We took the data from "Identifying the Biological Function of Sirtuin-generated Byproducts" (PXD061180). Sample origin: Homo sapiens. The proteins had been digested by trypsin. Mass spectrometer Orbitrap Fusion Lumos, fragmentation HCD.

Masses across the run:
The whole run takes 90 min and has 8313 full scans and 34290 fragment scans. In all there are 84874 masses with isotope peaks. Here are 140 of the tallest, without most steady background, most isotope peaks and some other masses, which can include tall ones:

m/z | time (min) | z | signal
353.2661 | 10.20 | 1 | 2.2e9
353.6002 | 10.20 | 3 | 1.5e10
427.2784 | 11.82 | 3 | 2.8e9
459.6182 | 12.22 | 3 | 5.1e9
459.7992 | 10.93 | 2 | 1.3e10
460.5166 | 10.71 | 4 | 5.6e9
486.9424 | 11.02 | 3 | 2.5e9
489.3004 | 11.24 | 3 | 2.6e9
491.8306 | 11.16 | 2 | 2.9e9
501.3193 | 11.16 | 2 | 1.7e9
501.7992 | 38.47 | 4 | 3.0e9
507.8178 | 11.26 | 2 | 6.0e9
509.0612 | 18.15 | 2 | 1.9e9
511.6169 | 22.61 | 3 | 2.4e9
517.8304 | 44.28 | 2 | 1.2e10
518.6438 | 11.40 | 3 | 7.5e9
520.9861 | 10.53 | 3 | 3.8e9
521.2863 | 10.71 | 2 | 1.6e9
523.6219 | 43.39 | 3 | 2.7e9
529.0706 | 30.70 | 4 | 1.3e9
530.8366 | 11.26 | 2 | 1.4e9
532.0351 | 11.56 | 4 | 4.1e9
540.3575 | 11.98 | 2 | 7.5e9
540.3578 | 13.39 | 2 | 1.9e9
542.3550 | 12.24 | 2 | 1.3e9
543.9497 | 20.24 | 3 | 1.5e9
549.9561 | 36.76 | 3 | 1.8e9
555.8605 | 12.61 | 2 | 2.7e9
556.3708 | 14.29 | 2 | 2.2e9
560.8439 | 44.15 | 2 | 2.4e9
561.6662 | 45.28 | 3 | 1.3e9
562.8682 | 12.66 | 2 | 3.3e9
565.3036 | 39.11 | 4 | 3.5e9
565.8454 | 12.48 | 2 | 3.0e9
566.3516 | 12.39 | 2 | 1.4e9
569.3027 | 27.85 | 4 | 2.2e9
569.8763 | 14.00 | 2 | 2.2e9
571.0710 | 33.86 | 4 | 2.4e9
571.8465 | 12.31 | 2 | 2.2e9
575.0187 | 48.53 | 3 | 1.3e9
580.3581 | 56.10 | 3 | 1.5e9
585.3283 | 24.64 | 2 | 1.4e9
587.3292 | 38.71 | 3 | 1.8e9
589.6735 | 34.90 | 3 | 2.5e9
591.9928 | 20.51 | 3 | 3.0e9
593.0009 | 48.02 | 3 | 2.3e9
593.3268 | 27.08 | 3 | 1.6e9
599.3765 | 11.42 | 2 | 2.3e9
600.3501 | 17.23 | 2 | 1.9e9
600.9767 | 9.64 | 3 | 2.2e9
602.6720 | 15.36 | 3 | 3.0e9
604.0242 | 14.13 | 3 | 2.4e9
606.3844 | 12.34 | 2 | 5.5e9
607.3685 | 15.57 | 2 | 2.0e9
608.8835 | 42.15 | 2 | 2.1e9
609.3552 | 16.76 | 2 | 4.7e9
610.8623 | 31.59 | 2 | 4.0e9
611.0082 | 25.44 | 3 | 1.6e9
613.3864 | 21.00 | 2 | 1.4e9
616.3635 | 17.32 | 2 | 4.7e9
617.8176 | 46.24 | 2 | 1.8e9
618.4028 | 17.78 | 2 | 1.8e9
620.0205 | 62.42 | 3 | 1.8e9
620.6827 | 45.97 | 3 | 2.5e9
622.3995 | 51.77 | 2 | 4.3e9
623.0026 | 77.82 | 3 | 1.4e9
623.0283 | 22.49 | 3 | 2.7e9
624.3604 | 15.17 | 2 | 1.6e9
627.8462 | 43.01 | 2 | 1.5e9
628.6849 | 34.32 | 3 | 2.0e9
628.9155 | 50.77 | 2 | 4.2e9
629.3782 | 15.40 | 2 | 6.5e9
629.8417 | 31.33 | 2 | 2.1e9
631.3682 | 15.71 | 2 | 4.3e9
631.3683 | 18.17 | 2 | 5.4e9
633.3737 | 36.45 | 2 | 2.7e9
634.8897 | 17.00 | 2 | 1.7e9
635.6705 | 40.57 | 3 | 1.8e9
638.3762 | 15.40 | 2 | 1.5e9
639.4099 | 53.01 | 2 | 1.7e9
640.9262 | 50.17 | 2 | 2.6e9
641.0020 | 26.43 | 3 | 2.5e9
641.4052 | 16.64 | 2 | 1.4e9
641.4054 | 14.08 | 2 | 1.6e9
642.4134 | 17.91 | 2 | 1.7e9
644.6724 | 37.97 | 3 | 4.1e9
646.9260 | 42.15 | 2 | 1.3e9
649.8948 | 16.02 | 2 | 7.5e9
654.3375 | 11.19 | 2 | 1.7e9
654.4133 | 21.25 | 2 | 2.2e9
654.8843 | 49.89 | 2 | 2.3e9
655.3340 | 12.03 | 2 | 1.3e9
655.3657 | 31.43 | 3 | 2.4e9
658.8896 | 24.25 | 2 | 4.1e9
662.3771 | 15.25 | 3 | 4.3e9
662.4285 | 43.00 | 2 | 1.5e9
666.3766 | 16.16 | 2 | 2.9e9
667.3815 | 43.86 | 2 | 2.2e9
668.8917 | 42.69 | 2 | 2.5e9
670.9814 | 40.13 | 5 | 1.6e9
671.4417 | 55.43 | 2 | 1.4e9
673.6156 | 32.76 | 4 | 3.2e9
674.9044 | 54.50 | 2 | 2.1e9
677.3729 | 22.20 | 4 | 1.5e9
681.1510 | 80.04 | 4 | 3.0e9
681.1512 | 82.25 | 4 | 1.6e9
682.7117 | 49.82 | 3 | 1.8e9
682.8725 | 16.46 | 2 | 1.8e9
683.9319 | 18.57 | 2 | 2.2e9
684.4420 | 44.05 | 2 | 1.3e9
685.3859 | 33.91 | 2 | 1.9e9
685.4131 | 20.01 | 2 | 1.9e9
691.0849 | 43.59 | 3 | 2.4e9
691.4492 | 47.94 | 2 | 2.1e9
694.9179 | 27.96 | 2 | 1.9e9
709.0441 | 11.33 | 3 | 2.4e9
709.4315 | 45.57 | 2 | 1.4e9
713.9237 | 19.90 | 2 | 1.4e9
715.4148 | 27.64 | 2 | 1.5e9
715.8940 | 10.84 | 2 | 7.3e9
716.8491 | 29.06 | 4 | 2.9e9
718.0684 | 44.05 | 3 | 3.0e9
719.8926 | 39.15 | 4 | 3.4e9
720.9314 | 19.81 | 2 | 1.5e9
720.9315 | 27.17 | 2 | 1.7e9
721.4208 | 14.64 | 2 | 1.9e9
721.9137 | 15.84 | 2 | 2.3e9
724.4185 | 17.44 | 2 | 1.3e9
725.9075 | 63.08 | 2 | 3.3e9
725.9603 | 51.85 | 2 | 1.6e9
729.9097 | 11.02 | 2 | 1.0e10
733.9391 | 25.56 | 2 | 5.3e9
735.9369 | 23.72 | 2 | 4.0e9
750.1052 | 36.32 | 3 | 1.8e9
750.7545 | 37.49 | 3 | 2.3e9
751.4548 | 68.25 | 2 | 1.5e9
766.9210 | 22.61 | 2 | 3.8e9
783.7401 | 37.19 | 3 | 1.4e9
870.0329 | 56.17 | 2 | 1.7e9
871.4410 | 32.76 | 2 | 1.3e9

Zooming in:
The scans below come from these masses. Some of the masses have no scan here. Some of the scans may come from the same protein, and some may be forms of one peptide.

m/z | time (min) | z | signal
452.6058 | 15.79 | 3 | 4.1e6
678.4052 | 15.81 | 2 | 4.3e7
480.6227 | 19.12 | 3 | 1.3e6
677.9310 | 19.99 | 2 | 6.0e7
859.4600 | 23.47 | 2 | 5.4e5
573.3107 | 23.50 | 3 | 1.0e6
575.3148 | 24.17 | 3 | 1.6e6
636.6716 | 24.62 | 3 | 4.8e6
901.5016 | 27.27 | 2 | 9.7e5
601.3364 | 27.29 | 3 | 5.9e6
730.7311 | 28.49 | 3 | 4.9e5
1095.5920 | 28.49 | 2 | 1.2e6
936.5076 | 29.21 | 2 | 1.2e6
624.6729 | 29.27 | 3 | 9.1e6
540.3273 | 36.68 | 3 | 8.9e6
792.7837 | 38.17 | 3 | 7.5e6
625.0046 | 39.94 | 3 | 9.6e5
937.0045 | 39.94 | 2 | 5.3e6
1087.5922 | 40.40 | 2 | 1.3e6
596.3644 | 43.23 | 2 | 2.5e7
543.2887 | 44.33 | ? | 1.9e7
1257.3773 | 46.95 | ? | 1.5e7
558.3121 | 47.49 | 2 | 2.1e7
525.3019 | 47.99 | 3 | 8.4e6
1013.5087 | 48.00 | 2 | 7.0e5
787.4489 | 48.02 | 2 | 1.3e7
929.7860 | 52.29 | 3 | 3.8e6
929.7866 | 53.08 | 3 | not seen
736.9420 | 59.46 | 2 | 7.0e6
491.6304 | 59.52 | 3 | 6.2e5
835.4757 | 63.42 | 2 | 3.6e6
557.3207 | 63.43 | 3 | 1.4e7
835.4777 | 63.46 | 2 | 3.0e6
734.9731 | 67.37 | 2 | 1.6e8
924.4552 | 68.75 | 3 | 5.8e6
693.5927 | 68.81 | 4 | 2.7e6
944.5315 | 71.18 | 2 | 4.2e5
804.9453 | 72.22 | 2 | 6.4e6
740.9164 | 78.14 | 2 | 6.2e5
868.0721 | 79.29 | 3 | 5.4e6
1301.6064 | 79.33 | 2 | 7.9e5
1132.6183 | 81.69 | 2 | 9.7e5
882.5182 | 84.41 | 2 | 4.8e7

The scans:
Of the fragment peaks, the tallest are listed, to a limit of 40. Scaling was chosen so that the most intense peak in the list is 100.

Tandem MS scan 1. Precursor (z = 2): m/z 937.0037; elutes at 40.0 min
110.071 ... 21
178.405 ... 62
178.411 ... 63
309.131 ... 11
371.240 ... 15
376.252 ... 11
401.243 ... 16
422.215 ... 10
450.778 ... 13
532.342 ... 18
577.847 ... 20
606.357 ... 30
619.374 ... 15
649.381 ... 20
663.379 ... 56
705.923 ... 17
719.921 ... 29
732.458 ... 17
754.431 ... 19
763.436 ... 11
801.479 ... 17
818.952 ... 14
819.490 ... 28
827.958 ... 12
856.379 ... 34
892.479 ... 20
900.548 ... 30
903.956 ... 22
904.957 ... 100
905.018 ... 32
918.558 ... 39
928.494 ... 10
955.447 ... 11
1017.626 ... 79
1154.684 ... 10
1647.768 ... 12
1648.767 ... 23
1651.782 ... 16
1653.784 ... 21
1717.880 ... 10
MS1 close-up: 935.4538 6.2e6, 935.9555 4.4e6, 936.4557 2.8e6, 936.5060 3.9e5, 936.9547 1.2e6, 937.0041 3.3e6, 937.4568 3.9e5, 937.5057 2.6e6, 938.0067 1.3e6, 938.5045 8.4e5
Peptide: [TMTpro]-AGVSISVVHGNLSEEA, probability 99%
Fragment ions:
- 1017.626: b8
- 663.379: b11^2+
- 918.558: b7
- 856.379: y8
- 606.357: b10^2+
- 900.548: b7-H2O
- 719.921: b12^2+
- 819.490: b6
- 110.071: immonium H
- 892.479: b15^2+
- 577.847: b9^2+
- 754.431: b13-H2O^2+
- 532.342: b3
- 801.479: b6-H2O
- 732.458: b5
- 619.374: b4
- 818.952: b14-H2O^2+
- 827.958: b14^2+
- 763.436: b13^2+
- 955.447: y9
- 309.131: internal HGN
- 376.252: b1
- 1154.684: b9
- 928.494: precursor-NH3^2+
- 422.215: internal HGNL

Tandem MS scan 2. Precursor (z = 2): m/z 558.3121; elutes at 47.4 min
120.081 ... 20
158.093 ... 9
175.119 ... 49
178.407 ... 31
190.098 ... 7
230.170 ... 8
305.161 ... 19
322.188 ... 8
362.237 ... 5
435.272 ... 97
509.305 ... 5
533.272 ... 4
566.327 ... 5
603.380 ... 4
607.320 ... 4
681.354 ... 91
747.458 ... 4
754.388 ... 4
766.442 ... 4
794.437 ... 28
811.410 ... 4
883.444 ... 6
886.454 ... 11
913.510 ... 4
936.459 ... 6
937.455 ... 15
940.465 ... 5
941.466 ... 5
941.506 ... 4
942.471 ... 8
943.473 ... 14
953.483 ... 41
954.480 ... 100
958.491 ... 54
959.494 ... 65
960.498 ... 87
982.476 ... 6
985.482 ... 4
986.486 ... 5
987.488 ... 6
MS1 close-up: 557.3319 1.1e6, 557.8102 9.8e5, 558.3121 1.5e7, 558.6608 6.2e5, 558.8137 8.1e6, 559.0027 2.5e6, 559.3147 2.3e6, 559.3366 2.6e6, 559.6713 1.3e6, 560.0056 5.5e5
Peptide: [TMTpro]-GFGDIFR, probability 99%
Fragment ions:
- 435.272: y3
- 681.354: b4
- 175.119: y1
- 794.437: b5
- 120.081: immonium F
- 305.161: y2-NH3
- 158.093: y1-NH3
- 322.188: y2
- 362.237: b1
- 509.305: b2
- 566.327: b3
- 766.442: a5
- 607.320: y5
- 533.272: y4-NH3
- 941.506: b6
- 754.388: y6
- 913.510: a6

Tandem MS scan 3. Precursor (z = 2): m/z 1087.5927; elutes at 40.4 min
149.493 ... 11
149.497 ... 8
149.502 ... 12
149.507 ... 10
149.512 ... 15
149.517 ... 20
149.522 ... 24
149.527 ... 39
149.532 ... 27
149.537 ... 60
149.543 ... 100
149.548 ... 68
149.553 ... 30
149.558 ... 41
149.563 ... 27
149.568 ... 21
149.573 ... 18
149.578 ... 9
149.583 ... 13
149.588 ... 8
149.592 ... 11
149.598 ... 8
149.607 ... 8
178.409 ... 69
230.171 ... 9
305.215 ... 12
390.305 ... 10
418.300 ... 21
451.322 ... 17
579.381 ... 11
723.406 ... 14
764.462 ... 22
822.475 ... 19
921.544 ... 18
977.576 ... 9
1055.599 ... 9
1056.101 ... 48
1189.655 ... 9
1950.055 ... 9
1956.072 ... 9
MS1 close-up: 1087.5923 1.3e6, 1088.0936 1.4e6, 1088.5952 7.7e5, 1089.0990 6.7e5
Peptide: [TMTpro]-ISSMVVM[Oxidation]ENVGQQK[TMTpro], probability 99%
Fragment ions:
- 764.462: y4
- 418.300: b1
- 822.475: b5
- 921.544: b6
- 451.322: y1
- 723.406: b4
- 305.215: tag ion
- 579.381: y2
- 390.305: a1
- 977.576: y6
- 1055.599: precursor-CH4SO^2+
- 1189.655: y8-CH4SO

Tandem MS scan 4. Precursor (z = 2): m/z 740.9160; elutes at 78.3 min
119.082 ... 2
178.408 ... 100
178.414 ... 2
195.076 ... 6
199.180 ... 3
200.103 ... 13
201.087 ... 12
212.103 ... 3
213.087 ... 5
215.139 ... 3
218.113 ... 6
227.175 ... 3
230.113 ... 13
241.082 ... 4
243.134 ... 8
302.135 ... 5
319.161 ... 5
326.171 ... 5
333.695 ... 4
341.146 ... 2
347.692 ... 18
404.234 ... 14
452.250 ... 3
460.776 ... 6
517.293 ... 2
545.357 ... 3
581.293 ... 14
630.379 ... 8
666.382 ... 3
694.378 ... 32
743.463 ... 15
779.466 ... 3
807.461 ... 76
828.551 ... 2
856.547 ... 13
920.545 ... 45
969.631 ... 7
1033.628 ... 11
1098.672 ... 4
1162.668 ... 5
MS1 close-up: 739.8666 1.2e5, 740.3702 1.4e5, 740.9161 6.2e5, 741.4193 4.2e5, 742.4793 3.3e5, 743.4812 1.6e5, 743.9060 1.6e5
Peptide: [TMTpro]-M[Oxidation]ELLILETQA, probability 99%
Fragment ions:
- 807.461: b4
- 920.545: b5
- 694.378: b3
- 743.463: b4-CH4SO
- 581.293: b2
- 200.103: y2-H2O
- 230.113: internal TQ
- 856.547: b5-CH4SO
- 201.087: y2-NH3
- 1033.628: b6
- 243.134: internal EL
- 630.379: b3-CH4SO
- 969.631: b6-CH4SO
- 218.113: y2
- 302.135: y3-NH3
- 319.161: y3
- 1162.668: b7
- 1098.672: b7-CH4SO
- 212.103: internal TQ-H2O
- 452.250: b1
- 215.139: internal EL-CO
- 779.466: a4
- 199.180: internal LL-CO
- 227.175: internal LL
- 666.382: a3
- 517.293: b2-CH4SO

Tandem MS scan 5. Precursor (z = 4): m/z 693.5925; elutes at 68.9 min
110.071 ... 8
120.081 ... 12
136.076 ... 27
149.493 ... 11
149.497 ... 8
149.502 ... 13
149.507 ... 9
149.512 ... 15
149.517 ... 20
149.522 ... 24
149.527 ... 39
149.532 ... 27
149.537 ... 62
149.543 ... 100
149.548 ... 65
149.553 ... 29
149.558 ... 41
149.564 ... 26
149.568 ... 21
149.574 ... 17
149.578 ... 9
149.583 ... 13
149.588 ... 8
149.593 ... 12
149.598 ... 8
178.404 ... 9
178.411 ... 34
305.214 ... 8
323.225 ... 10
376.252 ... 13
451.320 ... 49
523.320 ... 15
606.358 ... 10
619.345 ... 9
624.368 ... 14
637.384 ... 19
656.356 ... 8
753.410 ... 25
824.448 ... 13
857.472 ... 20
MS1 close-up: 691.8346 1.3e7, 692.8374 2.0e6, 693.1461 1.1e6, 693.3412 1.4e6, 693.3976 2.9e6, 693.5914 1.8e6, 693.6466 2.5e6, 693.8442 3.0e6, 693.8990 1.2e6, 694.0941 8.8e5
Peptide: [TMTpro]-AFTEANDGSLC[Carbamidomethyl]LAMEYGGEK[TMTpro], probability 90%
Fragment ions:
- 451.320: y1
- 136.076: immonium Y
- 753.410: b4
- 857.472: y5
- 637.384: y3
- 523.320: b2
- 624.368: b3
- 824.448: b5
- 376.252: b1
- 120.081: immonium F
- 606.358: b3-H2O
- 305.214: tag ion

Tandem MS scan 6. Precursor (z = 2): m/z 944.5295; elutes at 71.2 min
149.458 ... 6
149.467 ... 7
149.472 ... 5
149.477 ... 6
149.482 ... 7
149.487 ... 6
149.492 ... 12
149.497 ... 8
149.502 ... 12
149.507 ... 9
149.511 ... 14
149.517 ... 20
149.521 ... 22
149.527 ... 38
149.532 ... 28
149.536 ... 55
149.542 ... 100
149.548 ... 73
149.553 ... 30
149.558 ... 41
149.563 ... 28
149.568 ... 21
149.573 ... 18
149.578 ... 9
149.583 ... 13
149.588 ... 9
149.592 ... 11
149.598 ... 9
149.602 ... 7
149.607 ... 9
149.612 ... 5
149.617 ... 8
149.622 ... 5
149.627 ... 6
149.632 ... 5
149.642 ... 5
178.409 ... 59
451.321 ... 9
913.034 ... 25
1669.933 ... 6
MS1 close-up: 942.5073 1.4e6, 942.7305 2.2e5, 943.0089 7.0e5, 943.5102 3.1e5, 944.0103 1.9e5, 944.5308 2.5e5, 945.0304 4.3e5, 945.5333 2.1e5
Peptide: [TMTpro]-SLNC[Carbamidomethyl]IIAM[Oxidation]VDK[TMTpro], probability 60%
Fragment ions:
- 451.321: y1

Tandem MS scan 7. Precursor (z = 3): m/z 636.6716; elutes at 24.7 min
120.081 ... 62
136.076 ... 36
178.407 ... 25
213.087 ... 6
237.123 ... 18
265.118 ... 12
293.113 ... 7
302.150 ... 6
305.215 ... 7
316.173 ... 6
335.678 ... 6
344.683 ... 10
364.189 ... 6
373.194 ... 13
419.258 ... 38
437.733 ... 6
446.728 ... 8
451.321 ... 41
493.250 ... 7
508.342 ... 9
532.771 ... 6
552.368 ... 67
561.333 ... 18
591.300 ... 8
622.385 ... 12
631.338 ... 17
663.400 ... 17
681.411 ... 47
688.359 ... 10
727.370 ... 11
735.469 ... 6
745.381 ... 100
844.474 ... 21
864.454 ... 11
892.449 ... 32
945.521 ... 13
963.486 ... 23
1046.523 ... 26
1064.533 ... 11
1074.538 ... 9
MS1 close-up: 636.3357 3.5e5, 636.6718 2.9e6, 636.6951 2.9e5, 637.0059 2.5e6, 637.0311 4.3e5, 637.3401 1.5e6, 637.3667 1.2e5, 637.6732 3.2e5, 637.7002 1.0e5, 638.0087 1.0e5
Peptide: [TMTpro]-NPDGGFATYETK[TMTpro], probability 99%
Fragment ions:
- 745.381: b5
- 552.368: y2
- 120.081: immonium F
- 681.411: y3
- 451.321: y1
- 419.258: b1
- 136.076: immonium Y
- 892.449: b6
- 1046.523: b8-H2O
- 963.486: b7
- 844.474: y4
- 237.123: internal TY-CO
- 631.338: b3
- 663.400: y3-H2O
- 945.521: y5
- 265.118: internal TY
- 864.454: a6
- 727.370: b5-H2O
- 1064.533: b8
- 688.359: b4
- 293.113: internal YE
- 305.215: tag ion
- 213.087: internal PD

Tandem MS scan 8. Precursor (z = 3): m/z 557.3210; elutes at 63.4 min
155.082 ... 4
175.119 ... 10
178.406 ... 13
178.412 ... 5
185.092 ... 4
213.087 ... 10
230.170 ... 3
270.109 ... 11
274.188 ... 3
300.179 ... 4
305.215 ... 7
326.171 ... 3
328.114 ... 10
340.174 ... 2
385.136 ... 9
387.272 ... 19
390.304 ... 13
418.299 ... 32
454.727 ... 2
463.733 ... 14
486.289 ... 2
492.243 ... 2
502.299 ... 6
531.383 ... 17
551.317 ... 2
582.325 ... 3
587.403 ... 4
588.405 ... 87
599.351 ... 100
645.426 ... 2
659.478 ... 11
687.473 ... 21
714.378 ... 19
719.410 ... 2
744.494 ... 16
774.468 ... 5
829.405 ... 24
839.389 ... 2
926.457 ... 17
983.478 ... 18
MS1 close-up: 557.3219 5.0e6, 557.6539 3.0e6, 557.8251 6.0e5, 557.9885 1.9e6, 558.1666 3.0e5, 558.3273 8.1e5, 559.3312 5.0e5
Peptide: [TMTpro]-ILGVGPDDPDLVR, probability 99%
Fragment ions:
- 599.351: y5
- 588.405: b3
- 418.299: b1
- 829.405: y7
- 687.473: b4
- 387.272: y3
- 714.378: y6
- 983.478: y9
- 531.383: b2
- 926.457: y8
- 744.494: b5
- 463.733: y8^2+
- 390.304: a1
- 659.478: a4
- 270.109: internal GPD
- 175.119: y1
- 213.087: internal PD
- 328.114: internal PDD
- 385.136: internal GPDD
- 305.215: tag ion
- 502.299: y4
- 300.179: y5^2+
- 155.082: internal GP
- 185.092: internal PD-CO
- 274.188: y2
- 326.171: internal PDL
- 582.325: y5-NH3
- 492.243: y9^2+
- 551.317: precursor-H2O^3+
- 454.727: y8-H2O^2+

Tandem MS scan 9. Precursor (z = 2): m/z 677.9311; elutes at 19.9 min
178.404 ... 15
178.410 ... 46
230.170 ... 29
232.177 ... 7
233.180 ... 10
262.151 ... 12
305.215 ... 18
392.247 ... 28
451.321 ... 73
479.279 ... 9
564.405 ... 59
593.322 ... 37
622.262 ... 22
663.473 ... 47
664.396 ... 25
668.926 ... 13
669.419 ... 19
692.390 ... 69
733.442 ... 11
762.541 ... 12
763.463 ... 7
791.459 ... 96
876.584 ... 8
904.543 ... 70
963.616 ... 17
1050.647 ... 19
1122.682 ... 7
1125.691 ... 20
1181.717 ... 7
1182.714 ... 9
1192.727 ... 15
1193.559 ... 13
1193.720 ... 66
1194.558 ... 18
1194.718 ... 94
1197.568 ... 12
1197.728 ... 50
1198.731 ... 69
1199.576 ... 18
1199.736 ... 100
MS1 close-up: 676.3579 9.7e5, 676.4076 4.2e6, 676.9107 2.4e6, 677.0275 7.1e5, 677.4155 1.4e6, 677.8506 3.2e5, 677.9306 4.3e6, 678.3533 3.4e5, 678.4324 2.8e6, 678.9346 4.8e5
Peptide: [TMTpro]-SSNVVIK[TMTpro], probability 55%; [TMTpro]-SSNVVLK[TMTpro], probability 40%
Leucine and isoleucine cannot be told apart here.
Fragment ions under the best match:
- 791.459: b5
- 451.321: y1
- 904.543: b6
- 692.390: b4
- 564.405: y2
- 663.473: y3
- 593.322: b3
- 392.247: b1
- 664.396: a4
- 669.419: precursor-NH3^2+
- 305.215: tag ion
- 963.616: y6
- 668.926: precursor-H2O^2+
- 762.541: y4
- 479.279: b2
- 876.584: y5
- 763.463: a5

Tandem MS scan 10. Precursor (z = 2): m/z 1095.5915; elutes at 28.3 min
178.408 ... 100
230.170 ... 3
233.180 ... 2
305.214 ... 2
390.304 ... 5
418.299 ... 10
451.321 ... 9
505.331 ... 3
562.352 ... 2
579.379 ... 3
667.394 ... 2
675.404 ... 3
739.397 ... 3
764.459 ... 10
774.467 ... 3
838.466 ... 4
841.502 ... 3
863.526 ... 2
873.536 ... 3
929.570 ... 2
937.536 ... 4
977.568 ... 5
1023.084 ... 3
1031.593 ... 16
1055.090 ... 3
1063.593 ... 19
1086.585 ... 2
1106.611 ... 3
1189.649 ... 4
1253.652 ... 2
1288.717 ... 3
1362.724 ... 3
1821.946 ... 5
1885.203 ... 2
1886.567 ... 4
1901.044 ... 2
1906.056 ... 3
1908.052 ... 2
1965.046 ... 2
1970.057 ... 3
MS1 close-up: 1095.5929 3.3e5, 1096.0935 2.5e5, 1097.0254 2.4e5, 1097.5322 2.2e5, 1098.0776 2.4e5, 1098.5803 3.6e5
Relative to scan 3, the neutral mass is about 16.00 Da heavier. The peaks in common include scan 3's b1, y1, y2, y4 and y6. Moved by the same mass: scan 3's b4 to 739.397, b5 to 838.466, b6 to 937.536.
Peptide: [TMTpro]-ISSM[Oxidation]VVM[Oxidation]ENVGQQK[TMTpro], probability 99%
Fragment ions:
- 1063.593: precursor-CH4SO^2+
- 418.299: b1
- 764.459: y4
- 451.321: y1
- 977.568: y6
- 390.304: a1
- 838.466: b5
- 937.536: b6
- 1189.649: y8-CH4SO
- 739.397: b4
- 873.536: b6-CH4SO
- 579.379: y2
- 1288.717: y9-CH4SO
- 675.404: b4-CH4SO
- 505.331: b2
- 774.467: b5-CH4SO
- 1106.611: y7
- 1362.724: b10-CH4SO
- 305.214: tag ion
- 863.526: y5
- 562.352: y2-NH3
- 1253.652: y8
- 1086.585: precursor-H2O^2+

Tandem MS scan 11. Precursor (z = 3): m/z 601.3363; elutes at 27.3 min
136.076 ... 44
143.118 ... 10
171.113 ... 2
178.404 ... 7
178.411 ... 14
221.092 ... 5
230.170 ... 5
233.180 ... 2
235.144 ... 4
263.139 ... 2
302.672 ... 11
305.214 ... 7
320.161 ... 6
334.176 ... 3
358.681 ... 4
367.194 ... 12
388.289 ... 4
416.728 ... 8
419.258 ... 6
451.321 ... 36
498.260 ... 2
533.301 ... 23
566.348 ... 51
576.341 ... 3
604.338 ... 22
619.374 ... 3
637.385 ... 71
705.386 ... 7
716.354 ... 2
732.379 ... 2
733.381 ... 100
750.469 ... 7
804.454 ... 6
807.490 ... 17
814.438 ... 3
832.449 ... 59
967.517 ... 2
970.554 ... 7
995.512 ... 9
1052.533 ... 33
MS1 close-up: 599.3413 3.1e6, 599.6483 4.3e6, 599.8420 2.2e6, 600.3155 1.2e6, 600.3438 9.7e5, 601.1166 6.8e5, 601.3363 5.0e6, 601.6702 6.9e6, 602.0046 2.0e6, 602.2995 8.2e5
Peptide: [TMTpro]-NNAEVYGIADK[TMTpro], probability 99%
Fragment ions:
- 733.381: b4
- 637.385: y3
- 832.449: b5
- 566.348: y2
- 136.076: immonium Y
- 451.321: y1
- 1052.533: b7
- 533.301: b2
- 604.338: b3
- 807.490: y5
- 143.118: internal GI-CO
- 995.512: b6
- 750.469: y4
- 705.386: a4
- 305.214: tag ion
- 970.554: y6
- 419.258: b1
- 320.161: internal VYG
- 804.454: a5
- 221.092: internal YG
- 235.144: internal VY-CO
- 576.341: a3
- 814.438: b5-H2O
- 334.176: internal YGI
- 619.374: y3-H2O
- 263.139: internal VY
- 716.354: b4-NH3
- 967.517: a6
- 171.113: internal GI

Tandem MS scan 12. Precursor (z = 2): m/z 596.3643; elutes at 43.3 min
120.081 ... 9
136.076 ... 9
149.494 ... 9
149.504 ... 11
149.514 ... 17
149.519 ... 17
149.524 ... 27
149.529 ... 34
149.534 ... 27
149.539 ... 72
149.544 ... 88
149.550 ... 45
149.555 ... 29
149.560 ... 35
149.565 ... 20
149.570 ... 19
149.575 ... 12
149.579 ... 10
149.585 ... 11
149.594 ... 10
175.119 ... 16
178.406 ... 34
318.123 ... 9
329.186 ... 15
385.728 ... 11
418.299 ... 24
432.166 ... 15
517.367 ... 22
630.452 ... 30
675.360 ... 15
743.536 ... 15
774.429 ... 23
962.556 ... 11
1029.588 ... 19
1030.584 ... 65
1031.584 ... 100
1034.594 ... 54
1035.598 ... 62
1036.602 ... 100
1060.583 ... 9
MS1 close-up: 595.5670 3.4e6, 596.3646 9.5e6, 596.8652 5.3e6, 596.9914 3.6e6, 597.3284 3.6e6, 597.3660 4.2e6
Peptide: [TMTpro]-LVLIGGC[Carbamidomethyl]R, probability 90%
Fragment ions:
- 630.452: b3
- 418.299: b1
- 774.429: y7
- 517.367: b2
- 175.119: y1
- 675.360: y6
- 432.166: y4-NH3
- 743.536: b4
- 318.123: y2-NH3

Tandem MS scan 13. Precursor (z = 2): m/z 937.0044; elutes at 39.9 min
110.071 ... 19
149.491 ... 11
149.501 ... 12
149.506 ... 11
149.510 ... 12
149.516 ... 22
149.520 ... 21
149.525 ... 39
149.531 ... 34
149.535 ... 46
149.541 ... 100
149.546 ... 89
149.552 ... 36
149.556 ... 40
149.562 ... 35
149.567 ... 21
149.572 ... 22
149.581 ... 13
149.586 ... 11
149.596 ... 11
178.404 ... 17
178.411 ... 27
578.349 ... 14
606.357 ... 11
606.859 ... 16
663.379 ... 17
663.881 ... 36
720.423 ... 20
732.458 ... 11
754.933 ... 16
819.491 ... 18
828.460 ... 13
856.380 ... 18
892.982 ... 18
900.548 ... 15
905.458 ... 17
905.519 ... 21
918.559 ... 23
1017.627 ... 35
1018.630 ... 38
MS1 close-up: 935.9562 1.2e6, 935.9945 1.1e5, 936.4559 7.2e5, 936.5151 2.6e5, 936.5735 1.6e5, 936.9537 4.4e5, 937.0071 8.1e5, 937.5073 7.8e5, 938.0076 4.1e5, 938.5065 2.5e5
The same precursor as scan 1 and at about the same time. The peaks in common include scan 1's b5, b6, b7, b8, b10^2+, b11^2+ and y8.
Peptide: [TMTpro]-AGVSISVVHGNLSEEA, probability 85%
Fragment ions:
- 1018.630: b8 isotope
- 1017.627: b8
- 918.559: b7
- 110.071: immonium H
- 819.491: b6
- 856.380: y8
- 663.379: b11^2+
- 606.859: b10^2+ isotope
- 900.548: b7-H2O
- 732.458: b5
- 606.357: b10^2+

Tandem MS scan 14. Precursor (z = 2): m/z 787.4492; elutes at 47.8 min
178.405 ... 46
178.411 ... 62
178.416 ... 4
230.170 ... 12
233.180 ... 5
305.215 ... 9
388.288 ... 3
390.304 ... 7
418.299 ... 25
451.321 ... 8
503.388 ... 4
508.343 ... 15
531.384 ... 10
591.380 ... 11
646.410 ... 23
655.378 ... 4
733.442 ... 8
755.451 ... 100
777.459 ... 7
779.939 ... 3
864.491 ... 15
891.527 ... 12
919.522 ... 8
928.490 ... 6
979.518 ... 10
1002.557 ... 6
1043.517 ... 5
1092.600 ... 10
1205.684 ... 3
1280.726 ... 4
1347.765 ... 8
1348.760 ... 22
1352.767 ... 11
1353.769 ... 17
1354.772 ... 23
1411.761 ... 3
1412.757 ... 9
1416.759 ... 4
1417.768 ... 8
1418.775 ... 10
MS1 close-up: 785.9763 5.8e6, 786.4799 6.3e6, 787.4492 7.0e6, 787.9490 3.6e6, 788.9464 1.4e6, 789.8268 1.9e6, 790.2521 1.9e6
Peptide: [TMTpro]-LIDSWM[Oxidation]GK[TMTpro], probability 99%
Fragment ions:
- 755.451: precursor-CH4SO^2+
- 418.299: b1
- 646.410: b3
- 864.491: y5-CH4SO
- 508.343: y2
- 891.527: a5
- 591.380: y3-CH4SO
- 531.384: b2
- 979.518: y6-CH4SO
- 1092.600: y7-CH4SO
- 305.215: tag ion
- 733.442: b4
- 451.321: y1
- 919.522: b5
- 390.304: a1
- 777.459: y4-CH4SO
- 928.490: y5
- 1002.557: b6-CH4SO
- 1043.517: y6
- 655.378: y3
- 503.388: a2

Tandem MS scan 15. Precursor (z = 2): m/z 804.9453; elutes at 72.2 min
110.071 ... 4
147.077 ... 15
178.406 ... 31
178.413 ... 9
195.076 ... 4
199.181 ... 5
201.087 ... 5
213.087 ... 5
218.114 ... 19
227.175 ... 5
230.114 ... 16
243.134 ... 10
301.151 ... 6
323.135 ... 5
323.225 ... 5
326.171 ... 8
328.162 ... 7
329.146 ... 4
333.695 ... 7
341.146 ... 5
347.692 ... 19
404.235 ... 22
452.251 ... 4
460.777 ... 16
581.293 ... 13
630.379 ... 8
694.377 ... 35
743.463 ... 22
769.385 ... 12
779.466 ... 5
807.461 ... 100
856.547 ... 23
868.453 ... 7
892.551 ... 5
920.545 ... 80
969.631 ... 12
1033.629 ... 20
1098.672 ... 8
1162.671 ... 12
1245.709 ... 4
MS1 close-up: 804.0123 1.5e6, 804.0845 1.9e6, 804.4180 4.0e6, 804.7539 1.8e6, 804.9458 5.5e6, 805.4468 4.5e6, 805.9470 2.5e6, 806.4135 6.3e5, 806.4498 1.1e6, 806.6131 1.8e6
Against scan 4, the neutral mass is about 128.06 Da heavier. Recurring here: scan 4's b1, b2, b3, b4, b5, b6 and b7.
Peptide: [TMTpro]-M[Oxidation]ELLILETQAQ, probability 99%
Fragment ions:
- 807.461: b4
- 920.545: b5
- 694.377: b3
- 856.547: b5-CH4SO
- 743.463: b4-CH4SO
- 1033.629: b6
- 218.114: y2
- 230.114: internal TQ
- 147.077: y1
- 581.293: b2
- 1162.671: b7
- 969.631: b6-CH4SO
- 243.134: internal EL
- 1098.672: b7-CH4SO
- 630.379: b3-CH4SO
- 328.162: y3-H2O
- 301.151: internal TQA
- 227.175: internal LL
- 201.087: y2-NH3
- 892.551: a5
- 199.181: internal LL-CO
- 779.466: a4
- 452.251: b1
- 1245.709: b8-H2O
- 329.146: y3-NH3

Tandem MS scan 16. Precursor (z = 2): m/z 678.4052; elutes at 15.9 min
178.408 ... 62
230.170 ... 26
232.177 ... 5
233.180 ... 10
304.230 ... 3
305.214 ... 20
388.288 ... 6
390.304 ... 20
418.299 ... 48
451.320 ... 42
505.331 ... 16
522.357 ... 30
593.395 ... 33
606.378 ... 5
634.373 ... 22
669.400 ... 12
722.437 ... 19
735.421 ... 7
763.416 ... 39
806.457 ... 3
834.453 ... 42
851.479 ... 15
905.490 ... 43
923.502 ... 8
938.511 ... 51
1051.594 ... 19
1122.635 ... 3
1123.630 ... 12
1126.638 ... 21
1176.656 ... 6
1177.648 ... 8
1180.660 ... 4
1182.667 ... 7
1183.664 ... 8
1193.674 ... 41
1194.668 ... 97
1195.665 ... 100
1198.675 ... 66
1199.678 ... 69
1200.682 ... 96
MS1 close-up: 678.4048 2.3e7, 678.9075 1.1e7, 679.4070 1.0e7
Peptide: [TMTpro]-LSEEAAK[TMTpro], probability 99%
Fragment ions:
- 938.511: y6
- 418.299: b1
- 905.490: b6
- 834.453: b5
- 451.320: y1
- 763.416: b4
- 593.395: y3
- 522.357: y2
- 634.373: b3
- 305.214: tag ion
- 390.304: a1
- 722.437: y4
- 505.331: b2
- 851.479: y5
- 669.400: precursor-H2O^2+
- 735.421: a4
- 606.378: a3
- 806.457: a5

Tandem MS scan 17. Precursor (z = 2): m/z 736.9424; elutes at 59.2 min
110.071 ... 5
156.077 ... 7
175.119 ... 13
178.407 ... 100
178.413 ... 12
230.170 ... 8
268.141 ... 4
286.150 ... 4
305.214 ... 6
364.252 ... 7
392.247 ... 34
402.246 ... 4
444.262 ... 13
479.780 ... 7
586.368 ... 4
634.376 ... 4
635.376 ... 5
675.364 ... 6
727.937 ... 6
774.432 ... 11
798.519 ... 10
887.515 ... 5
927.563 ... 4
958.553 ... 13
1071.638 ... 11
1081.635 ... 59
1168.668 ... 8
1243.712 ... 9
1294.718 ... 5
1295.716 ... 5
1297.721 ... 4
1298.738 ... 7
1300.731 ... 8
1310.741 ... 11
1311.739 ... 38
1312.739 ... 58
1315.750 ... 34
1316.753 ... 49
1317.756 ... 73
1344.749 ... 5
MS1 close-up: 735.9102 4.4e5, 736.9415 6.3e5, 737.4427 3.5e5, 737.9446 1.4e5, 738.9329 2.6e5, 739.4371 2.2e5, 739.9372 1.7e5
Peptide: [TMTpro]-SPGEVLALVQR, probability 99%
Fragment ions:
- 1081.635: y10
- 392.247: b1
- 958.553: b7
- 175.119: y1
- 1071.638: b8
- 774.432: b5
- 798.519: y7
- 364.252: a1
- 305.214: tag ion
- 675.364: b4
- 727.937: precursor-H2O^2+
- 887.515: b6
- 286.150: y2-NH3
- 586.368: y5
- 402.246: y3
- 927.563: y8

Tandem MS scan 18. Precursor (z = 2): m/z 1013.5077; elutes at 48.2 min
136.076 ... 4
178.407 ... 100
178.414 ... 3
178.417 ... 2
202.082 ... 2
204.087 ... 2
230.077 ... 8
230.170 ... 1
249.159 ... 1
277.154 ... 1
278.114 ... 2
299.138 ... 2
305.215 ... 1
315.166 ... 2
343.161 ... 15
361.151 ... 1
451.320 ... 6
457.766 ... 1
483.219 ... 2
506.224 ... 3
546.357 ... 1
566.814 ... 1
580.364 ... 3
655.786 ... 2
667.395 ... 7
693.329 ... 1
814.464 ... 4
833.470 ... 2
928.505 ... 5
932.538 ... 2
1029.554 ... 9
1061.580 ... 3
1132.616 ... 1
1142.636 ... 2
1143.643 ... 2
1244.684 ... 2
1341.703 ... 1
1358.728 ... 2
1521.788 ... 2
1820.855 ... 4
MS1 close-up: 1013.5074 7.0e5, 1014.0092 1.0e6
Peptide: NDLYYNTITNFSEK[TMTpro], probability 99%
Fragment ions:
- 343.161: b3
- 1029.554: y6
- 230.077: b2
- 667.395: y3
- 451.320: y1
- 928.505: y5
- 136.076: immonium Y
- 814.464: y4
- 580.364: y2
- 506.224: b4
- 1143.643: y7 isotope
- 1142.636: y7
- 315.166: a3
- 202.082: a2
- 305.215: tag ion

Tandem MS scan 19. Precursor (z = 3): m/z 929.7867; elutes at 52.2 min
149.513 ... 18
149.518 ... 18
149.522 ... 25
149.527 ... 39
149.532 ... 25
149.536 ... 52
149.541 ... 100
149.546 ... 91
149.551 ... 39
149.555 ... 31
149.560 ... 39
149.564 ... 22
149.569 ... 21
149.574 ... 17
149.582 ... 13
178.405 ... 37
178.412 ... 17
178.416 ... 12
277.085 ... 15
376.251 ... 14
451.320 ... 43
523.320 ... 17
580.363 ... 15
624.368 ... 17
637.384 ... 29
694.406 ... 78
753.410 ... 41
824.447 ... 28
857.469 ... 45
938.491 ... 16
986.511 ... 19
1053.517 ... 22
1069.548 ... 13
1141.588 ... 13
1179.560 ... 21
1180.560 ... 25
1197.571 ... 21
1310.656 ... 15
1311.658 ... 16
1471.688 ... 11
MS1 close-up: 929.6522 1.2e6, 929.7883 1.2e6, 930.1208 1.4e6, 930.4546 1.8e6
Compared with scan 5, the neutral mass is about 16.00 Da heavier. Shared peaks include that scan's b1, b2, b3, b4, b5, y1, y3 and y5.
Peptide: [TMTpro]-AFTEANDGSLC[Carbamidomethyl]LAM[Oxidation]EYGGEK[TMTpro], probability 99%
Fragment ions:
- 694.406: y4
- 857.469: y5
- 451.320: y1
- 753.410: b4
- 637.384: y3
- 824.447: b5
- 1180.560: b9-H2O isotope
- 1053.517: b7
- 1179.560: b9-H2O
- 1197.571: b9
- 986.511: y6
- 624.368: b3
- 523.320: b2
- 938.491: b6
- 1311.658: b10 isotope
- 1310.656: b10
- 580.363: y2
- 277.085: internal M[Oxidation]E
- 376.251: b1
- 1069.548: y7-CH4SO

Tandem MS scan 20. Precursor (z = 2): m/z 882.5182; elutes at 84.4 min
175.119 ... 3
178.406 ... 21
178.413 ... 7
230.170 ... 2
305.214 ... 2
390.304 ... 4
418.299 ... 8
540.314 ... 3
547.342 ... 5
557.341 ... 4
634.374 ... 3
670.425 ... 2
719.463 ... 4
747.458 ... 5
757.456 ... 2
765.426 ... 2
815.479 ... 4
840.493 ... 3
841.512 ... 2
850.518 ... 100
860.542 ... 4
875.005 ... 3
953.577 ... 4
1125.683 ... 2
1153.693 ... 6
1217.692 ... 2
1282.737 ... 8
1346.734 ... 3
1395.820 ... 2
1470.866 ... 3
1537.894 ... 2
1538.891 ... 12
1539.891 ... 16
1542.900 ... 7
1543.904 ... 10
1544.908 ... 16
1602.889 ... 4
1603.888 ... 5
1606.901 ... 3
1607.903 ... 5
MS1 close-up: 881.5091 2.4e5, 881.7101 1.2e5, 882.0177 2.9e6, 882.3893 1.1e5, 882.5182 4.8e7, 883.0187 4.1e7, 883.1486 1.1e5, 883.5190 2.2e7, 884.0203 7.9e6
Peptide: [TMTpro]-IESILM[Oxidation]SLPLTAR, probability 99%
Fragment ions:
- 850.518: precursor-CH4SO^2+
- 1282.737: y12-CH4SO
- 418.299: b1
- 1153.693: y11-CH4SO
- 747.458: b4
- 547.342: b2
- 557.341: y5
- 719.463: a4
- 953.577: y9-CH4SO
- 860.542: b5
- 390.304: a1
- 840.493: y8-CH4SO
- 634.374: b3
- 175.119: y1
- 540.314: y5-NH3
- 1346.734: y12
- 305.214: tag ion
- 670.425: y6
- 757.456: y7
- 1217.692: y11

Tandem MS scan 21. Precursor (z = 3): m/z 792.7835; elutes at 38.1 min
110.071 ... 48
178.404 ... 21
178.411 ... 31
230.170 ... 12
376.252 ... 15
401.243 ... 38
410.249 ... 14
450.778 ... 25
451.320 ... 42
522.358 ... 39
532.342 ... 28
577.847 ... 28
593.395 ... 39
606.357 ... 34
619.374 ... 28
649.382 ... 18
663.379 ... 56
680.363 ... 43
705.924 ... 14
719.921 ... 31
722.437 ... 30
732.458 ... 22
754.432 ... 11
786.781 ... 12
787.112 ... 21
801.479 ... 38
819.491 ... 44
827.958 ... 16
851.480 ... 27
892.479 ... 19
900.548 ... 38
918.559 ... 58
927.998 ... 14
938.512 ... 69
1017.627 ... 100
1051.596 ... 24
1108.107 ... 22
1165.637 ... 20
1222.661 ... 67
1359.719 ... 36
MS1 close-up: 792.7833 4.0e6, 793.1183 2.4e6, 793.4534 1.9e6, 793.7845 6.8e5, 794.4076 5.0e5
Against scan 13, this peptide measures about 503.33 Da heavier. The peaks in common include that scan's b5, b6, b7, b8, b10^2+ and b11^2+. Shifted by that mass: that scan's y8 to 1359.719 (y10 here).
Peptide: [TMTpro]-AGVSISVVHGNLSEEAAK[TMTpro], probability 99%
Fragment ions:
- 1017.627: b8
- 938.512: y6
- 1222.661: y9
- 918.559: b7
- 663.379: b11^2+
- 110.071: immonium H
- 819.491: b6
- 680.363: y10^2+
- 451.320: y1
- 593.395: y3
- 522.358: y2
- 900.548: b7-H2O
- 801.479: b6-H2O
- 1359.719: y10
- 606.357: b10^2+
- 719.921: b12^2+
- 722.437: y4
- 532.342: b3
- 577.847: b9^2+
- 619.374: b4
- 851.480: y5
- 1051.596: y7
- 732.458: b5
- 787.112: precursor-NH3^3+
- 1165.637: y8
- 892.479: b15^2+
- 827.958: b14^2+
- 376.252: b1
- 927.998: b16^2+
- 786.781: precursor-H2O^3+
- 754.432: b13-H2O^2+

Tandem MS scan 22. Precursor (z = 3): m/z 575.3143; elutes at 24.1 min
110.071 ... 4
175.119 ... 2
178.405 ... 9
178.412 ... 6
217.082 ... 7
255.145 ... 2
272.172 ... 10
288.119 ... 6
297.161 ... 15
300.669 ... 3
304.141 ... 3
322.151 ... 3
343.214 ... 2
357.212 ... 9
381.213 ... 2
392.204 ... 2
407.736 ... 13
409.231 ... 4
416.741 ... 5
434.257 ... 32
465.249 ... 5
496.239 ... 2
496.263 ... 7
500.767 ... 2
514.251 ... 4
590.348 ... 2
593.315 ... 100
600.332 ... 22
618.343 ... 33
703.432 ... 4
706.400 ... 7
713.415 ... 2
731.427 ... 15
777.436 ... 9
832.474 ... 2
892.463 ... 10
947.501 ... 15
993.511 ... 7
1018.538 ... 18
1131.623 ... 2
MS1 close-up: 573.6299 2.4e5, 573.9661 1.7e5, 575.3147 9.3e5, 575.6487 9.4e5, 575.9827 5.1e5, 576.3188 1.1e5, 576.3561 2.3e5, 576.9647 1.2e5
Peptide: [TMTpro]-EPSLTDAIPSHPR, probability 99%
Fragment ions:
- 593.315: y5
- 618.343: b3
- 434.257: b1
- 600.332: b3-H2O
- 1018.538: b7
- 731.427: b4
- 947.501: b6
- 297.161: y5^2+
- 892.463: y8
- 272.172: y2
- 777.436: y7
- 706.400: y6
- 993.511: y9
- 496.263: y4
- 217.082: internal TD
- 288.119: internal TDA
- 110.071: immonium H
- 514.251: internal PSLTD
- 703.432: a4
- 409.231: y3
- 304.141: internal PSH-H2O
- 322.151: internal PSH
- 255.145: y2-NH3
- 713.415: b4-H2O
- 1131.623: b8
- 590.348: a3
- 832.474: b5
- 392.204: y3-NH3
- 175.119: y1

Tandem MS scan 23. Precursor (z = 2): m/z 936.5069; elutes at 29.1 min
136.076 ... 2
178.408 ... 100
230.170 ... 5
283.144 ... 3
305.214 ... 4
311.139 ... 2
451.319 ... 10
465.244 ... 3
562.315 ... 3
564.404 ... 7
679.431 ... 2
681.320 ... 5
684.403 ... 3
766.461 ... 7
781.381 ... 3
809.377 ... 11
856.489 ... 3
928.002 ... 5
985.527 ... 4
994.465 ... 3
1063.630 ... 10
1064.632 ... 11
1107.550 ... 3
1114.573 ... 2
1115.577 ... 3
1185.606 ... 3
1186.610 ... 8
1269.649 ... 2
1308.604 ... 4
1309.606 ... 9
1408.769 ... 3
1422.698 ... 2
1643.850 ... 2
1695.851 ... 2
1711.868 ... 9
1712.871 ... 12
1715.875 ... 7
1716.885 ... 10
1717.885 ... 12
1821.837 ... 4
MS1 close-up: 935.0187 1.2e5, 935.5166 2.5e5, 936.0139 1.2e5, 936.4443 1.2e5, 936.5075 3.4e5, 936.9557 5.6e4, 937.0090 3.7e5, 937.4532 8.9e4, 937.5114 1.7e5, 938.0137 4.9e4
Peptide: [TMTpro]-C[Carbamidomethyl]SEQPSISDIK[TMTpro], probability 99%
Fragment ions:
- 809.377: b4
- 1064.632: y7 isotope
- 1063.630: y7
- 451.319: y1
- 564.404: y2
- 766.461: y4
- 681.320: b3
- 305.214: tag ion
- 1308.604: b9
- 781.381: a4
- 465.244: b1
- 679.431: y3

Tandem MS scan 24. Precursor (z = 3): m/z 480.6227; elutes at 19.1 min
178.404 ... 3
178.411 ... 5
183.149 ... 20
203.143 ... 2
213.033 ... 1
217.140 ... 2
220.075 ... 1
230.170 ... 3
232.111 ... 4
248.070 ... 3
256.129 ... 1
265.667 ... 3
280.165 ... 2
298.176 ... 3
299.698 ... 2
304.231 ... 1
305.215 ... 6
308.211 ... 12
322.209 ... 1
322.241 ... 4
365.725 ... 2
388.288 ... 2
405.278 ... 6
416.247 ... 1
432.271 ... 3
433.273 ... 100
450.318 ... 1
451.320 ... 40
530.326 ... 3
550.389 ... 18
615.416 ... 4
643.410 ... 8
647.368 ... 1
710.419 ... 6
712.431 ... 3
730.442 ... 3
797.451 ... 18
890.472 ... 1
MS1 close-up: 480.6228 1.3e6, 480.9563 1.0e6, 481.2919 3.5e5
Peptide: [TMTpro]-QPISC[Carbamidomethyl]VK[TMTpro], probability 99%
Fragment ions:
- 433.273: b1
- 451.320: y1
- 550.389: y2
- 797.451: y4
- 643.410: b3
- 405.278: a1
- 305.215: tag ion
- 710.419: y3
- 615.416: a3
- 248.070: internal SC[Carbamidomethyl]
- 712.431: b4-H2O
- 730.442: b4
- 530.326: b2
- 298.176: internal PIS
- 280.165: internal PIS-H2O
- 890.472: b5
- 220.075: internal SC[Carbamidomethyl]-CO

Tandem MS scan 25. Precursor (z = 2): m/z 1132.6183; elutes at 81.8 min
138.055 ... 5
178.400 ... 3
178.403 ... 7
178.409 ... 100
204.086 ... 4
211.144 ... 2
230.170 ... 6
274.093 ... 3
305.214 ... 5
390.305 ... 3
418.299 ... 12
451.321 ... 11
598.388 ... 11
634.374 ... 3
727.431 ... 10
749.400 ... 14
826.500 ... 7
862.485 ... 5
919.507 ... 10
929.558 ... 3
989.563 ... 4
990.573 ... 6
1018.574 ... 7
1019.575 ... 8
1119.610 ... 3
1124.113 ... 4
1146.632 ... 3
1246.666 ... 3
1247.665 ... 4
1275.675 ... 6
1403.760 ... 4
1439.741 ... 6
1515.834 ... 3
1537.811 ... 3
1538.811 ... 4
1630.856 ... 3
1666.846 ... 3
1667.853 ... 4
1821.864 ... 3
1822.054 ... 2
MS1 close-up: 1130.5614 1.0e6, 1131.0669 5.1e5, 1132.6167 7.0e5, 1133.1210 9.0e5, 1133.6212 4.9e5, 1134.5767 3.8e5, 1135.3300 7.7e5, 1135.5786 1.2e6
Peptide: [TMTpro]-LSEDLGVQEYVEFK[TMTpro], probability 99%
Fragment ions:
- 749.400: b4
- 418.299: b1
- 598.388: y2
- 451.321: y1
- 919.507: b6
- 727.431: y3
- 1019.575: b7 isotope
- 1018.574: b7
- 826.500: y4
- 1275.675: b9
- 990.573: a7
- 305.214: tag ion
- 862.485: b5
- 1538.811: b11 isotope
- 1247.665: y7 isotope
- 989.563: y5
- 1124.113: precursor-NH3^2+
- 1667.853: b12 isotope
- 1146.632: b8
- 390.305: a1
- 1246.666: y7
- 634.374: b3
- 1515.834: y10
- 1537.811: b11
- 1666.846: b12
- 1630.856: y11

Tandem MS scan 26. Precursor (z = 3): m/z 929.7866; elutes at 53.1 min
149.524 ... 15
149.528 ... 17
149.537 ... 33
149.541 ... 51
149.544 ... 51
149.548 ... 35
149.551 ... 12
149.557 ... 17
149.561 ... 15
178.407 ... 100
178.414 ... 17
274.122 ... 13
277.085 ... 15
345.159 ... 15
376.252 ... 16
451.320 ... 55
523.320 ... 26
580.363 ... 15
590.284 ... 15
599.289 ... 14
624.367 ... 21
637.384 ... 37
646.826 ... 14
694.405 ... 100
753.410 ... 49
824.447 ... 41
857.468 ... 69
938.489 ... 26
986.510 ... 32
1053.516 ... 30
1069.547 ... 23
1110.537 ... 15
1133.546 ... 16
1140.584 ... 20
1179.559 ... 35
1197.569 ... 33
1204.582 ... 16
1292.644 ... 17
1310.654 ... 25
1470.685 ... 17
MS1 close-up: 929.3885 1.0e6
Same precursor as scan 19. The peaks in common include that scan's b9, b10, y1, y2, y3, y4, y5 and y6.
Peptide: [TMTpro]-AFTEANDGSLC[Carbamidomethyl]LAM[Oxidation]EYGGEK[TMTpro], probability 99%
Fragment ions:
- 694.405: y4
- 857.468: y5
- 451.320: y1
- 753.410: b4
- 824.447: b5
- 637.384: y3
- 1179.559: b9-H2O
- 1197.569: b9
- 986.510: y6
- 1053.516: b7
- 938.489: b6
- 523.320: b2
- 1310.654: b10
- 1069.547: y7-CH4SO
- 624.367: b3
- 1140.584: y8-CH4SO
- 1292.644: b10-H2O
- 1470.685: b11
- 1133.546: y7
- 1204.582: y8
- 376.252: b1
- 1110.537: b8
- 277.085: internal M[Oxidation]E
- 345.159: internal C[Carbamidomethyl]LA
- 580.363: y2
- 274.122: internal LC[Carbamidomethyl]

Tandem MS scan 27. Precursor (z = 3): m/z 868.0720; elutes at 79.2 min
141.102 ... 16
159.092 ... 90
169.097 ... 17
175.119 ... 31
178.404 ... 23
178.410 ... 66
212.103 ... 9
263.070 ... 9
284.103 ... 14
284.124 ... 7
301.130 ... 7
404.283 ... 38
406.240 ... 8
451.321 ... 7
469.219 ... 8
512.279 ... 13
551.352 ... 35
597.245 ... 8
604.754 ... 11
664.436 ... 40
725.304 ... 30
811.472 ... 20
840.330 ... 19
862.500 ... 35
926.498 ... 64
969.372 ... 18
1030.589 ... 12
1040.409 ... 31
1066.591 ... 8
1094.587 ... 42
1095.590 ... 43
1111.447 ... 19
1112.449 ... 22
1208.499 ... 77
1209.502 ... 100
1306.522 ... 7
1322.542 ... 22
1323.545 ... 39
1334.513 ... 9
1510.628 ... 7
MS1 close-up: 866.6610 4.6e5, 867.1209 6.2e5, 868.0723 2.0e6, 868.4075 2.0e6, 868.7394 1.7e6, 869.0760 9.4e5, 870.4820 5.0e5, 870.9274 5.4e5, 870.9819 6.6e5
Peptide: [TMTpro]-VFLM[Oxidation]DPAWNPAAEDQC[Carbamidomethyl]FDR, probability 99%
Fragment ions:
- 1209.502: y10 isotope
- 159.092: immonium W
- 1208.499: y10
- 926.498: b5
- 1095.590: b7 isotope
- 1094.587: b7
- 664.436: b3
- 404.283: b1
- 862.500: b5-CH4SO
- 551.352: b2
- 1040.409: y8
- 175.119: y1
- 725.304: y5
- 1112.449: y9 isotope
- 1322.542: y11
- 811.472: b4
- 1111.447: y9
- 840.330: y6
- 969.372: y7
- 169.097: internal PA
- 141.102: internal PA-CO
- 1030.589: b7-CH4SO
- 604.754: y10^2+
- 263.070: internal M[Oxidation]D
- 212.103: internal NP
- 597.245: y4
- 469.219: internal PAWN
- 1066.591: a7
- 301.130: internal WN
- 284.124: internal DPA

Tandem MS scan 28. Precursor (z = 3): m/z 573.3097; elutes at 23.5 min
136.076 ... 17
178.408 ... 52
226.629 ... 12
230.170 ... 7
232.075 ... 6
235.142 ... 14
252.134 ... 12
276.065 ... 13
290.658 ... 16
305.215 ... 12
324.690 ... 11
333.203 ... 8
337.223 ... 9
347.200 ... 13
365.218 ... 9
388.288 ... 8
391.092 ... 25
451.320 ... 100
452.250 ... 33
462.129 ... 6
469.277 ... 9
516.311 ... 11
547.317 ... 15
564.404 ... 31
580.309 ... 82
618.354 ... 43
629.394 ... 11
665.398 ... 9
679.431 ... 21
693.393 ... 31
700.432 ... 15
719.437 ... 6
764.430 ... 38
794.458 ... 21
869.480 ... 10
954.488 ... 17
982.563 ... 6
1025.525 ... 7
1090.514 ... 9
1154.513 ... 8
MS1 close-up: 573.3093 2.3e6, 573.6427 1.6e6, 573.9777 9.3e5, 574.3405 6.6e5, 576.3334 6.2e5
Peptide: [TMTpro]-M[Oxidation]QLAC[Carbamidomethyl]DDLK[TMTpro], probability 99%
Fragment ions:
- 451.320: y1
- 580.309: b2
- 764.430: b4
- 452.250: b1
- 564.404: y2
- 693.393: b3
- 391.092: internal C[Carbamidomethyl]DD
- 794.458: y4
- 679.431: y3
- 954.488: y5
- 700.432: b4-CH4SO
- 276.065: internal C[Carbamidomethyl]D
- 305.215: tag ion
- 516.311: b2-CH4SO
- 629.394: b3-CH4SO
- 1090.514: b7-CH4SO
- 665.398: a3
- 1154.513: b7
- 1025.525: y6
- 462.129: internal AC[Carbamidomethyl]DD
- 232.075: internal AC[Carbamidomethyl]

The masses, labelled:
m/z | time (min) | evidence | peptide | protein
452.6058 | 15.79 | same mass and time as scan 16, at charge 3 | [TMTpro]-LSEEAAK[TMTpro] | CPOX
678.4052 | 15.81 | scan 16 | [TMTpro]-LSEEAAK[TMTpro] | CPOX
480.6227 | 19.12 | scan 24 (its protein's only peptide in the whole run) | [TMTpro]-QPISC[Carbamidomethyl]VK[TMTpro] | NIFK (rests on one peptide)
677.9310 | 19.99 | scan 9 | [TMTpro]-SSNVVIK[TMTpro] (I or L uncertain) | PBK (or a close relative)
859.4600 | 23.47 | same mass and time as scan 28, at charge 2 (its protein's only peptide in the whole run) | [TMTpro]-M[Oxidation]QLAC[Carbamidomethyl]DDLK[TMTpro] | TTC39C (rests on one peptide)
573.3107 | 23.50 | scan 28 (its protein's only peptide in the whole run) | [TMTpro]-M[Oxidation]QLAC[Carbamidomethyl]DDLK[TMTpro] | TTC39C (rests on one peptide)
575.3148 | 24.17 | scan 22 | [TMTpro]-EPSLTDAIPSHPR | INPP4B
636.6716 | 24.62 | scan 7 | [TMTpro]-NPDGGFATYETK[TMTpro] | LSS
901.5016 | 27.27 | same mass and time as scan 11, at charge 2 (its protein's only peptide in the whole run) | [TMTpro]-NNAEVYGIADK[TMTpro] | TGS1 (rests on one peptide)
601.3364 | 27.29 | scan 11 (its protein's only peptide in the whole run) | [TMTpro]-NNAEVYGIADK[TMTpro] | TGS1 (rests on one peptide)
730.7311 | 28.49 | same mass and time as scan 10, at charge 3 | [TMTpro]-ISSM[Oxidation]VVM[Oxidation]ENVGQQK[TMTpro] | RECQL
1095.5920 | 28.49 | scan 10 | [TMTpro]-ISSM[Oxidation]VVM[Oxidation]ENVGQQK[TMTpro] | RECQL
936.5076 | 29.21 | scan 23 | [TMTpro]-C[Carbamidomethyl]SEQPSISDIK[TMTpro] | HLTF
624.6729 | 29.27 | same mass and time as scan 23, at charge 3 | [TMTpro]-C[Carbamidomethyl]SEQPSISDIK[TMTpro] | HLTF
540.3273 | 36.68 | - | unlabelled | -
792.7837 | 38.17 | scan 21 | [TMTpro]-AGVSISVVHGNLSEEAAK[TMTpro] | CPOX
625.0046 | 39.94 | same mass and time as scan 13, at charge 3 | [TMTpro]-AGVSISVVHGNLSEEA | CPOX
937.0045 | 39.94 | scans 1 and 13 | [TMTpro]-AGVSISVVHGNLSEEA | CPOX
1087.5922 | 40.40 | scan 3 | [TMTpro]-ISSMVVM[Oxidation]ENVGQQK[TMTpro] | RECQL
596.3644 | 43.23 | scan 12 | [TMTpro]-LVLIGGC[Carbamidomethyl]R | ALG11
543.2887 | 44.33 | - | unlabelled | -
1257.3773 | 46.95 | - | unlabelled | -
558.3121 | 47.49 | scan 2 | [TMTpro]-GFGDIFR | RECQL
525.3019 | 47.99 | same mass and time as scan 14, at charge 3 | [TMTpro]-LIDSWM[Oxidation]GK[TMTpro] | RECQL
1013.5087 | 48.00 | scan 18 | NDLYYNTITNFSEK[TMTpro] | HLTF
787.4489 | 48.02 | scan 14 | [TMTpro]-LIDSWM[Oxidation]GK[TMTpro] | RECQL
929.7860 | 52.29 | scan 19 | [TMTpro]-AFTEANDGSLC[Carbamidomethyl]LAM[Oxidation]EYGGEK[TMTpro] | PBK
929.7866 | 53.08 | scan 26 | [TMTpro]-AFTEANDGSLC[Carbamidomethyl]LAM[Oxidation]EYGGEK[TMTpro] | PBK
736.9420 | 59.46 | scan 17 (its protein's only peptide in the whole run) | [TMTpro]-SPGEVLALVQR | HAUS5 (rests on one peptide)
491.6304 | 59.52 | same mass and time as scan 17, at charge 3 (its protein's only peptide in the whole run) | [TMTpro]-SPGEVLALVQR | HAUS5 (rests on one peptide)
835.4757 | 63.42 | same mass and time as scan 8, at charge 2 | [TMTpro]-ILGVGPDDPDLVR | LSS
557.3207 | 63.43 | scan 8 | [TMTpro]-ILGVGPDDPDLVR | LSS
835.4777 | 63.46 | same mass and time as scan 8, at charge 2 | [TMTpro]-ILGVGPDDPDLVR | LSS
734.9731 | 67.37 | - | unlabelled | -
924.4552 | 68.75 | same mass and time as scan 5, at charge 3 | [TMTpro]-AFTEANDGSLC[Carbamidomethyl]LAMEYGGEK[TMTpro] | PBK
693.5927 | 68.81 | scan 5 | [TMTpro]-AFTEANDGSLC[Carbamidomethyl]LAMEYGGEK[TMTpro] | PBK
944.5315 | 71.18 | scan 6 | [TMTpro]-SLNC[Carbamidomethyl]IIAM[Oxidation]VDK[TMTpro] (uncertain) | INPP4B, if the peptide is right
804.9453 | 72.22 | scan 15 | [TMTpro]-M[Oxidation]ELLILETQAQ | CPOX
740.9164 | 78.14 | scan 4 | [TMTpro]-M[Oxidation]ELLILETQA | CPOX
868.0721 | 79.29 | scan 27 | [TMTpro]-VFLM[Oxidation]DPAWNPAAEDQC[Carbamidomethyl]FDR | HLTF
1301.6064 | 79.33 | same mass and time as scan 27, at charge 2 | [TMTpro]-VFLM[Oxidation]DPAWNPAAEDQC[Carbamidomethyl]FDR | HLTF
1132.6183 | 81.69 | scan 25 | [TMTpro]-LSEDLGVQEYVEFK[TMTpro] | ALG11
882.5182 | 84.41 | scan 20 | [TMTpro]-IESILM[Oxidation]SLPLTAR | CPOX

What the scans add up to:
- Scans 1, 4, 13, 15, 16, 20 and 21: 6 peptides of Oxygen-dependent coproporphyrinogen-III oxidase, mitochondrial (CPOX, P36551). These scans cover residues 152-162, 203-220 and 414-426 of its 454 residues.
- Scans 2, 3, 10 and 14: 3 peptides of ATP-dependent DNA helicase Q1 (RECQL, P46063). These scans cover residues 419-439 and 515-522 of its 649 residues.
- Scans 5, 9, 19 and 26: 2 peptides of Lymphokine-activated killer T-cell-originated protein kinase (PBK, Q96KB5). These scans cover residues 102-121 and 170-176 of its 322 residues. 1 of the peptides could also come from a close relative.
- Scans 7 and 8: 2 peptides of Lanosterol synthase (LSS, P48449). These scans cover residues 163-175 and 495-506 of its 732 residues.
- Scans 12 and 25: 2 peptides of GDP-Man:Man(3)GlcNAc(2)-PP-Dol alpha-1,2-mannosyltransferase (ALG11, Q2TAA5). These scans cover residues 339-346 and 360-373 of its 492 residues.
- Scans 18, 23 and 27: 3 peptides of Helicase-like transcription factor (HLTF, Q14527). These scans cover residues 268-281, 360-370 and 927-945 of its 1009 residues.